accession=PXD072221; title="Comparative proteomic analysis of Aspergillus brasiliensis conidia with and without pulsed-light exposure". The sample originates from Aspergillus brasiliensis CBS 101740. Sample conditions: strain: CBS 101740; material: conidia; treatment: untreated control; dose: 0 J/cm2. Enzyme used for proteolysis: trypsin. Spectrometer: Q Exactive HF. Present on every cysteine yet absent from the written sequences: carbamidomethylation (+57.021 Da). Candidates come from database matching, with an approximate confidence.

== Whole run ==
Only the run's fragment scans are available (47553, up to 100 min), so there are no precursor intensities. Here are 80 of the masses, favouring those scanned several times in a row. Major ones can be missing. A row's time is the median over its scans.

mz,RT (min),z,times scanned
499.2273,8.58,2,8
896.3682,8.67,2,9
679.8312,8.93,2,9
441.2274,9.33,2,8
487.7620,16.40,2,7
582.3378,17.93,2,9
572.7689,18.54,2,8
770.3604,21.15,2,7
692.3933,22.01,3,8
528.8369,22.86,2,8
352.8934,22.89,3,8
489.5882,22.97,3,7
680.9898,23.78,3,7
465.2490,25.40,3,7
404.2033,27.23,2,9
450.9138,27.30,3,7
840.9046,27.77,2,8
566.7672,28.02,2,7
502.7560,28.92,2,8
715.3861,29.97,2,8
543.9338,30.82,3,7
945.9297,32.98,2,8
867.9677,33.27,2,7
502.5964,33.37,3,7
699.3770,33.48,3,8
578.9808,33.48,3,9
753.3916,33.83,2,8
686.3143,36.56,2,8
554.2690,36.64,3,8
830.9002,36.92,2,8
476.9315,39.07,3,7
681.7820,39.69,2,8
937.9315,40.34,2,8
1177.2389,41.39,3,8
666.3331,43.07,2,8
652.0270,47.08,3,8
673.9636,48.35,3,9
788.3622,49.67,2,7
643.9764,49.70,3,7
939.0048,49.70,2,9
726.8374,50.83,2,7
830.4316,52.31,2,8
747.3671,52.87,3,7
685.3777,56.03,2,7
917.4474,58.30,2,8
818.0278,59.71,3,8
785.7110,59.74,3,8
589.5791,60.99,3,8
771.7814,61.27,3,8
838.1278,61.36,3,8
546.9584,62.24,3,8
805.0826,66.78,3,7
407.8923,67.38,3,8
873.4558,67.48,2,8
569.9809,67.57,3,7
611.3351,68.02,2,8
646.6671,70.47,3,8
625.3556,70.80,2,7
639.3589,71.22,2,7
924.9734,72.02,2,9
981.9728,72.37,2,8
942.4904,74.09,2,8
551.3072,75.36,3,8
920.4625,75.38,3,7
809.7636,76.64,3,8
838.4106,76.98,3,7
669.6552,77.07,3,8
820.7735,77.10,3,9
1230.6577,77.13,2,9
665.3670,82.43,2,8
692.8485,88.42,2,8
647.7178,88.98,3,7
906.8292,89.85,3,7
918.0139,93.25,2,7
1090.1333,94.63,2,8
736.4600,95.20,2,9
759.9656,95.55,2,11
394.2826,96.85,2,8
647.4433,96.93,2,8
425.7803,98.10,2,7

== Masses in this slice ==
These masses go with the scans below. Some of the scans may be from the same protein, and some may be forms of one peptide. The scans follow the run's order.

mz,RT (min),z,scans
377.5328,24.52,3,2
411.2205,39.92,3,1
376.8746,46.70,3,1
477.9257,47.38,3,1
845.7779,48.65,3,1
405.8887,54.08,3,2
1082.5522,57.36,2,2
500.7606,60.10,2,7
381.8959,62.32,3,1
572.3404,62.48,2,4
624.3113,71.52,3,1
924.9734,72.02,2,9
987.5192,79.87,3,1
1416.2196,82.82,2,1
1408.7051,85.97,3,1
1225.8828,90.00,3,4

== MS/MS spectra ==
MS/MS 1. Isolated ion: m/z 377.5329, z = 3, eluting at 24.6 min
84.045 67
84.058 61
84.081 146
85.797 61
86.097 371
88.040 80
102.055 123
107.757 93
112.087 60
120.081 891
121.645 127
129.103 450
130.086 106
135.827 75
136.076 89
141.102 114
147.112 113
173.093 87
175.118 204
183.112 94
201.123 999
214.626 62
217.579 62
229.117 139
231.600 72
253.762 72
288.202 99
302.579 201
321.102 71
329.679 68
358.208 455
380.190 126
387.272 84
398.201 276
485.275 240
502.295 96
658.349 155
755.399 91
Annotation:
mz,ion
84.081,imm K-NH3
86.097,imm L/I
88.040,a1
120.081,imm F
129.103,y1-H2O
130.086,y1-NH3
147.112,y1
201.123,a2
229.117,b2
329.679,b6^2
358.208,y3
398.201,PGKD internal
658.349,b6
755.399,y7
Rank 1: DLFPGKDPNK
Posterior probability: 0.99
From: linoleate 8R-lipoxygenase (ASPBRDRAFT_127895, A0A1L9UH05)

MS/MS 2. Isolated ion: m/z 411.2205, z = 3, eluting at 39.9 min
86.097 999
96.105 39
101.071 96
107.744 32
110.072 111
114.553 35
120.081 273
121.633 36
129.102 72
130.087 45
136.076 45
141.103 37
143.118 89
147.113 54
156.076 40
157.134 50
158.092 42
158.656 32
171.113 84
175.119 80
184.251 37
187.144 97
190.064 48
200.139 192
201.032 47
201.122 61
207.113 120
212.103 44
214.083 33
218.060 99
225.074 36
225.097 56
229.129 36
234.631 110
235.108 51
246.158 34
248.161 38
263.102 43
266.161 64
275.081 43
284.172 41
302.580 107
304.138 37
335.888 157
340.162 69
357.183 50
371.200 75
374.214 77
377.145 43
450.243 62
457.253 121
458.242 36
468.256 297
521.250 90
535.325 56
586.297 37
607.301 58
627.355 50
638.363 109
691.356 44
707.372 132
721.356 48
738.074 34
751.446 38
Annotation:
mz,ion
86.097,imm L/I
101.071,imm Q
158.092,y1-NH3
175.119,y1
200.139,a2
229.129,y2-NH3
246.158,y2
374.214,y3
457.253,y4-CH4SO
521.250,y4
627.355,y6-CH4SO
691.356,y6
Rank 1: NIEALGIM(ox)QAR
Posterior probability: 0.99
From: linoleate 8R-lipoxygenase (ASPBRDRAFT_127895, A0A1L9UH05)

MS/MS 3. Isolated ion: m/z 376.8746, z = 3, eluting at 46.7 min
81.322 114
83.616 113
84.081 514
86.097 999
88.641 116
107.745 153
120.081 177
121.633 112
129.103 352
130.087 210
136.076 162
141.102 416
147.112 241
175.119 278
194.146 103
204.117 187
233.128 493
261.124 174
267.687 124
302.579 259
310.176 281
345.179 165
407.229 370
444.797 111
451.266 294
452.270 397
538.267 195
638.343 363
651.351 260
Annotation:
mz,ion
84.081,imm K-NH3
86.097,imm L/I
120.081,imm F
129.103,y1-H2O
130.087,y1-NH3
136.076,imm Y
147.112,y1
204.117,y3^2
261.124,b4-NH3^2
310.176,y2
345.179,y6-NH3^2
407.229,y3
538.267,b4
651.351,b5
Rank 1: KFFDLAPYK
Posterior probability: 0.99
From: linoleate 8R-lipoxygenase (ASPBRDRAFT_127895, A0A1L9UH05)

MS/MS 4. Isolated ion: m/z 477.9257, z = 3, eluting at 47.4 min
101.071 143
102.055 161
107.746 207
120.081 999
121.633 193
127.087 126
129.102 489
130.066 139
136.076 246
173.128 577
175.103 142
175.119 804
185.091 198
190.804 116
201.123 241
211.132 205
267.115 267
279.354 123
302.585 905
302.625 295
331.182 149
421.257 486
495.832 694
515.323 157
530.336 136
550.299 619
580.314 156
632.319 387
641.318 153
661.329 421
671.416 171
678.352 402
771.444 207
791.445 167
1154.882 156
Annotation:
mz,ion
101.071,imm Q
102.055,imm E
120.081,imm F
173.128,SL-CO internal
175.119,y1
185.091,a2
201.123,SL internal
211.132,y3^2
421.257,y3
550.299,y4
661.329,y5-NH3
678.352,y5
791.445,y6
Rank 1: DPNKVSLQEFVR
Posterior probability: 0.90
From: linoleate 8R-lipoxygenase (ASPBRDRAFT_127895, A0A1L9UH05)

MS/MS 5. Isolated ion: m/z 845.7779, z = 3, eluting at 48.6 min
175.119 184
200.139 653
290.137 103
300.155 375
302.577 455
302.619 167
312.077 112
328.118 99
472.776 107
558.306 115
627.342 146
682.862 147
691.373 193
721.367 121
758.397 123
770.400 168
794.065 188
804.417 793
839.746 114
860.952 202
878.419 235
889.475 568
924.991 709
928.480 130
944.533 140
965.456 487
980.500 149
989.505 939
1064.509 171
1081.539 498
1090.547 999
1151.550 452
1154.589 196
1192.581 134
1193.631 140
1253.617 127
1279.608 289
Annotation:
mz,ion
175.119,y1
200.139,a3
472.776,y8^2
558.306,b5
627.342,y11^2
682.862,y12-NH3^2
691.373,y12^2
758.397,b7
804.417,y14^2
860.952,y15^2
889.475,y16^2
924.991,y17^2
928.480,b9
944.533,y8
980.500,y18-H2O^2
989.505,y18^2
1081.539,y19-H2O^2
1090.547,y19^2
1154.589,b11
Rank 1: GVAKW(ox)EAGLPEQPPDRPFAGLQR
Posterior probability: 0.40
From: linoleate 8R-lipoxygenase (ASPBRDRAFT_127895, A0A1L9UH05), if the peptide is right

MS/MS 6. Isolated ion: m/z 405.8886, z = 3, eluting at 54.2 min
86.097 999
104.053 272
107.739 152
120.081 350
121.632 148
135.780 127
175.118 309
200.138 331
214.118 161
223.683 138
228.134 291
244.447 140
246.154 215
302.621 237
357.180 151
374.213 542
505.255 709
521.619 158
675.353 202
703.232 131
Compared with scan 2, the neutral mass is about 16.00 Da lighter. The peaks in common include that scan's y1, y2 and y3. Moved by the same mass: that scan's y4 to 505.255, y6 to 675.353.
Annotation:
mz,ion
86.097,imm L/I
104.053,imm M
175.118,y1
200.138,a2
228.134,b2
246.154,y2
357.180,b3
374.213,y3
505.255,y4
675.353,y6
Rank 1: NIEALGIMQAR
Posterior probability: 0.99
From: linoleate 8R-lipoxygenase (ASPBRDRAFT_127895, A0A1L9UH05)

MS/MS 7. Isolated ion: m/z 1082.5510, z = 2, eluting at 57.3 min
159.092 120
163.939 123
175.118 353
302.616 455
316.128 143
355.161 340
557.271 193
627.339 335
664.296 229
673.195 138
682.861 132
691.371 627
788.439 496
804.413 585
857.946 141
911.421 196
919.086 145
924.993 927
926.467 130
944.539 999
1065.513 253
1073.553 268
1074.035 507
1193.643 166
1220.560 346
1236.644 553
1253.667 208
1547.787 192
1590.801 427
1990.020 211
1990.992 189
Annotation:
mz,ion
159.092,imm W
175.118,y1
316.128,b2
355.161,PEQ internal
557.271,b5
627.339,y11^2
664.296,PEQPPD internal
682.861,y12-NH3^2
691.371,y12^2
788.439,y7
804.413,y14^2
911.421,b8
924.993,y17^2
944.539,y8
1073.553,p-H2O^2
1074.035,p-NH3^2
1220.560,b11
1236.644,y11-NH3
1253.667,y11
1590.801,y14-NH3
Rank 1: WEAGLPEQPPDRPFAGLQR
Posterior probability: 0.90
From: linoleate 8R-lipoxygenase (ASPBRDRAFT_127895, A0A1L9UH05)

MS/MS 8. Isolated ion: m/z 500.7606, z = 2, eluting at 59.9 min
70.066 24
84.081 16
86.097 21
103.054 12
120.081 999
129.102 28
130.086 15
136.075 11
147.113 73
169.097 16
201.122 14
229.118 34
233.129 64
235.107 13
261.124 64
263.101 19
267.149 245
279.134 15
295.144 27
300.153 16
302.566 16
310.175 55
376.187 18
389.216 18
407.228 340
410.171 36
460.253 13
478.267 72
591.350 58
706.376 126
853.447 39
Compared with scan 3, the neutral mass is about 128.10 Da lighter. The peaks in common include scan 3's y1, y2 and y3. Shifted by that mass: scan 3's b4 to 410.171 (b3 here).
Annotation:
mz,ion
70.066,imm P
84.081,imm K-NH3
86.097,imm L/I
120.081,imm F
129.102,y1-H2O
130.086,y1-NH3
136.075,imm Y
147.113,y1
169.097,AP internal
201.122,DL-CO internal
229.118,DL internal
233.129,PY-CO internal
235.107,FD-CO internal
261.124,PY internal
263.101,FD internal
267.149,a2
295.144,b2
300.153,DLA internal
310.175,y2
376.187,FDL internal
389.216,y3-H2O
407.228,y3
410.171,b3
460.253,y4-H2O
478.267,y4
591.350,y5
706.376,y6
853.447,y7
Rank 1: FFDLAPYK
Posterior probability: 0.99
From: linoleate 8R-lipoxygenase (ASPBRDRAFT_127895, A0A1L9UH05)

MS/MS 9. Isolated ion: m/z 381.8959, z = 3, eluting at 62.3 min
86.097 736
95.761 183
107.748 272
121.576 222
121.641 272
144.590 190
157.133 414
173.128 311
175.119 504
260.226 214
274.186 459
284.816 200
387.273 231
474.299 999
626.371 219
Annotation:
mz,ion
86.097,imm L/I
157.133,a2
175.119,y1
274.186,y2
387.273,y3
474.299,y4
Rank 1: AILSDAVSLVR
Posterior probability: 0.90
From: linoleate 8R-lipoxygenase (ASPBRDRAFT_127895, A0A1L9UH05)

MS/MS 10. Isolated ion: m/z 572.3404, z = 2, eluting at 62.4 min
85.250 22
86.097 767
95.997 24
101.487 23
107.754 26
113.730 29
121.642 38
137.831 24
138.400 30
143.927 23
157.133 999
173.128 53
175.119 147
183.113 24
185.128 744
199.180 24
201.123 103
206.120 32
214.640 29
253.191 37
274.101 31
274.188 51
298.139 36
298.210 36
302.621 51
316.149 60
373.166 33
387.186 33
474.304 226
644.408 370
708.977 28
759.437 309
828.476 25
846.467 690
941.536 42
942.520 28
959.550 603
The same neutral mass as scan 9, at another charge and at about the same time. Recurring here: scan 9's y1, y2 and y4.
Annotation:
mz,ion
86.097,imm L/I
157.133,a2
173.128,LS-CO internal
175.119,y1
183.113,LS-H2O internal
185.128,b2
201.123,LS internal
274.101,SDA internal
274.188,y2
298.139,LSD-H2O internal
298.210,b3
316.149,LSD internal
387.186,LSDA internal
474.304,y4
644.408,y6
759.437,y7
846.467,y8
941.536,y9-H2O
942.520,y9-NH3
959.550,y9
Rank 1: AILSDAVSLVR
Posterior probability: 0.99
From: linoleate 8R-lipoxygenase (ASPBRDRAFT_127895, A0A1L9UH05)

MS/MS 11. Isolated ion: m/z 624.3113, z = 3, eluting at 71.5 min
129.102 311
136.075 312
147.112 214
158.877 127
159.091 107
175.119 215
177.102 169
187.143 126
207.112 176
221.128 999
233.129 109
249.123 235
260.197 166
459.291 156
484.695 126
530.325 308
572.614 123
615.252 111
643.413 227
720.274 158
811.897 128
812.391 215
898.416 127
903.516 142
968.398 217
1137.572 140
Annotation:
mz,ion
129.102,y1-H2O
136.075,imm Y
147.112,y1
221.128,a2
249.123,b2
260.197,y2
459.291,y4
530.325,y5
643.413,y6
811.897,y14^2
903.516,y8
968.398,b8
1137.572,y10
Rank 1: TFEEINPDPYIAAQLK + a sodium ion in place of a proton (+21.982 Da) (site open)
Posterior probability: 0.90
From: linoleate 8R-lipoxygenase (ASPBRDRAFT_127895, A0A1L9UH05)

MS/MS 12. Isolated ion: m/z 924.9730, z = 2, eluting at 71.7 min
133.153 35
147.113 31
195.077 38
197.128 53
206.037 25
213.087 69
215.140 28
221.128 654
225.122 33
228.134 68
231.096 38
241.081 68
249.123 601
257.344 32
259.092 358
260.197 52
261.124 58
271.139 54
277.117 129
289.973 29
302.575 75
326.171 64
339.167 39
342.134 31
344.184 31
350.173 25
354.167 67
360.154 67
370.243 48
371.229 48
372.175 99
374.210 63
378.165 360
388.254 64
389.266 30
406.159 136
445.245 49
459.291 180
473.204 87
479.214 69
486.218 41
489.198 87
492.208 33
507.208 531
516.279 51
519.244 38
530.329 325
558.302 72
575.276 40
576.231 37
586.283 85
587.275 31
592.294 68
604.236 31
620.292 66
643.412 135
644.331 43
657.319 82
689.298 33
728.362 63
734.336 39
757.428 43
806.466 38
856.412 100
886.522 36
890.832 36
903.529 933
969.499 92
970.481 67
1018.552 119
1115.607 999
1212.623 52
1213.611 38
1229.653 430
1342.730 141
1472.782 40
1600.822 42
Relative to scan 11, the neutral mass is about 21.98 Da lighter. Recurring here: scan 11's b2, y1, y2, y4, y5, y6 and y8. Shifted by that mass: that scan's y10 to 1115.607.
Annotation:
mz,ion
147.113,y1
213.087,PD internal
221.128,a2
228.134,IN internal
231.096,EE-CO internal
241.081,EE-H2O internal
249.123,b2
259.092,EE internal
260.197,y2
261.124,PY internal
271.139,AAQ internal
277.117,FE internal
350.173,a3
354.167,EEI-H2O internal
360.154,b3-H2O
370.243,y3-H2O
371.229,y3-NH3
372.175,EEI internal
378.165,b3
388.254,y3
406.159,FEE internal
445.245,PYIA internal
459.291,y4
473.204,PDPY internal
479.214,a4
486.218,EEIN internal
489.198,b4-H2O
507.208,b4
516.279,PYIAA internal
519.244,FEEI internal
530.329,y5
558.302,y10^2
586.283,PDPYI internal
592.294,a5
620.292,b5
643.412,y6
657.319,PDPYIA internal
734.336,b6
903.529,y8
1018.552,y9
1115.607,y10
1212.623,y11-NH3
1229.653,y11
1342.730,y12
1600.822,y14
Rank 1: TFEEINPDPYIAAQLK
Posterior probability: 0.99
From: linoleate 8R-lipoxygenase (ASPBRDRAFT_127895, A0A1L9UH05)

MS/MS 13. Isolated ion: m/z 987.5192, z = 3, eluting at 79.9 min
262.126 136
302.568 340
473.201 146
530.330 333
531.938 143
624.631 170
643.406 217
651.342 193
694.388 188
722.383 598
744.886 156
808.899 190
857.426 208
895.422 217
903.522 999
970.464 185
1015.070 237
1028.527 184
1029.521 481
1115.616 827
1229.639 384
Annotation:
mz,ion
473.201,PDPY internal
530.330,y5
643.406,y6
651.342,b5
694.388,a6
722.383,b6
808.899,b13^2
903.522,y8
1028.527,b17^2
1115.616,y10
1229.639,y11
Rank 1: KFFDLAPYKTFEEINPDPYIAAQLK selected as M+2
Posterior probability: 0.90
From: linoleate 8R-lipoxygenase (ASPBRDRAFT_127895, A0A1L9UH05)

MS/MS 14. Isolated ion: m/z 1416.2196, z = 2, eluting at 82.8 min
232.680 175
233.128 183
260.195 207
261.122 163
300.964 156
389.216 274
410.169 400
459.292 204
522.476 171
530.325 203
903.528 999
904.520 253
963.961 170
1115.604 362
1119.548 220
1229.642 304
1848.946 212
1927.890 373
Annotation:
mz,ion
233.128,PY-CO internal
260.195,y2
261.122,PY internal
389.216,PYK internal
410.169,b3
459.292,y4
530.325,y5
903.528,y8
1115.604,y10
1229.642,y11
1848.946,y16
1927.890,b16
Rank 1: FFDLAPYKTFEEINPDPYIAAQLK selected as M+1
Posterior probability: 0.90
From: linoleate 8R-lipoxygenase (ASPBRDRAFT_127895, A0A1L9UH05)

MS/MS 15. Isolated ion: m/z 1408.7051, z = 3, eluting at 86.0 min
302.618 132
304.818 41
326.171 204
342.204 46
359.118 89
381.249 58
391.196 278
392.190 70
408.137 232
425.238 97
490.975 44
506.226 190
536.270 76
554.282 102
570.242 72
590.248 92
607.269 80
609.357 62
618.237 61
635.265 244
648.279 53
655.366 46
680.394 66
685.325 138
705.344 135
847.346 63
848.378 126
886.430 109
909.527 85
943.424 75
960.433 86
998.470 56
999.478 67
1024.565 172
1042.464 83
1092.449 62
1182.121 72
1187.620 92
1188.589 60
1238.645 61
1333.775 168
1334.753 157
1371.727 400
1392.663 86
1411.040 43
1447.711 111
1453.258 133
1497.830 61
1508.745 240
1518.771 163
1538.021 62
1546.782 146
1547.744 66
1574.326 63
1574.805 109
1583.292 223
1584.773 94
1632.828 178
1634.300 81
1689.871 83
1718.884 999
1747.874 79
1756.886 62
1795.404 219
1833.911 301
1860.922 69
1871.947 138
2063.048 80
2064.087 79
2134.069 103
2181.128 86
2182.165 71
Annotation:
mz,ion
326.171,PDL internal
342.204,LVE internal
381.249,PGII internal
391.196,b3
408.137,YDE internal
425.238,PDLV internal
506.226,b4
554.282,PDLVE internal
607.269,a5
609.357,PGIIVE internal
618.237,b5-NH3
635.265,b5
685.325,PDLVEM internal
705.344,y13^2
847.346,b7
960.433,b8
998.470,y8
999.478,y8 M+1
1042.464,b9-NH3
1371.727,y26^2
1392.663,y13-NH3
1447.711,b26-H2O^2
1453.258,y27^2
1508.745,y14
1518.771,y28^2
1574.805,y29-NH3^2
1583.292,y29^2
1632.828,y30^2
1718.884,y16
1795.404,y33^2
1833.911,y17
2063.048,y19
2134.069,y20
Rank 1: NLYDEPDLVEMYPGIIVEATKDPIVPGSGLCTNFTISR
Posterior probability: 0.90
From: linoleate 8R-lipoxygenase (ASPBRDRAFT_127895, A0A1L9UH05)

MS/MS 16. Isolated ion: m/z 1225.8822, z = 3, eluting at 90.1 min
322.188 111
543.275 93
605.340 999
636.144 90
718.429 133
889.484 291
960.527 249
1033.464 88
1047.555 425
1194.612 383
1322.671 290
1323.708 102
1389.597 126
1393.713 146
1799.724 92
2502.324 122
Annotation:
mz,ion
322.188,y2
605.340,y5
718.429,y6
889.484,y8
960.527,y9
1047.555,y10
1194.612,y11
1322.671,y13
1389.597,b14
1393.713,y14
Rank 1: NADGAFDDGDLANIFADGVEDCAGAFSAGNIPSVFR
Posterior probability: 0.90
From: linoleate 8R-lipoxygenase (ASPBRDRAFT_127895, A0A1L9UH05)

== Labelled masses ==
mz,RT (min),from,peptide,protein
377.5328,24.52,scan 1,DLFPGKDPNK,linoleate 8R-lipoxygenase (A0A1L9UH05)
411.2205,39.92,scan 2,NIEALGIM(ox)QAR,linoleate 8R-lipoxygenase (A0A1L9UH05)
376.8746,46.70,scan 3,KFFDLAPYK,linoleate 8R-lipoxygenase (A0A1L9UH05)
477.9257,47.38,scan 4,DPNKVSLQEFVR,linoleate 8R-lipoxygenase (A0A1L9UH05)
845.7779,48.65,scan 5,GVAKW(ox)EAGLPEQPPDRPFAGLQR (only a guess),"linoleate 8R-lipoxygenase (A0A1L9UH05), if the peptide is right"
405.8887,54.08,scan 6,NIEALGIMQAR,linoleate 8R-lipoxygenase (A0A1L9UH05)
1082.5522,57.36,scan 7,WEAGLPEQPPDRPFAGLQR,linoleate 8R-lipoxygenase (A0A1L9UH05)
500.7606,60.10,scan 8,FFDLAPYK,linoleate 8R-lipoxygenase (A0A1L9UH05)
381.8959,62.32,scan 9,AILSDAVSLVR,linoleate 8R-lipoxygenase (A0A1L9UH05)
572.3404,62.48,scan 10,AILSDAVSLVR,linoleate 8R-lipoxygenase (A0A1L9UH05)
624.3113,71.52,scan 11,TFEEINPDPYIAAQLK with a sodium ion in place of a proton (+21.982 Da); the site is not settled,linoleate 8R-lipoxygenase (A0A1L9UH05)
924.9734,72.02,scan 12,TFEEINPDPYIAAQLK,linoleate 8R-lipoxygenase (A0A1L9UH05)
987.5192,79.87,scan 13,KFFDLAPYKTFEEINPDPYIAAQLK selected as M+2,linoleate 8R-lipoxygenase (A0A1L9UH05)
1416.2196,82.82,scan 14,FFDLAPYKTFEEINPDPYIAAQLK selected as M+1,linoleate 8R-lipoxygenase (A0A1L9UH05)
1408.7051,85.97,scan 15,NLYDEPDLVEMYPGIIVEATKDPIVPGSGLCTNFTISR,linoleate 8R-lipoxygenase (A0A1L9UH05)
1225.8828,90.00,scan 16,NADGAFDDGDLANIFADGVEDCAGAFSAGNIPSVFR,linoleate 8R-lipoxygenase (A0A1L9UH05)

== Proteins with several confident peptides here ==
- Scans 1, 2, 3, 4, 6, 7, 8, 9, 10, 11, 12, 13, 14, 15 and 16: 12 peptides of linoleate 8R-lipoxygenase (ASPBRDRAFT_127895, A0A1L9UH05). These scans cover residues 395-412, 417-482 and 494-567 of its 1081 residues. Scan 5 may belong here too.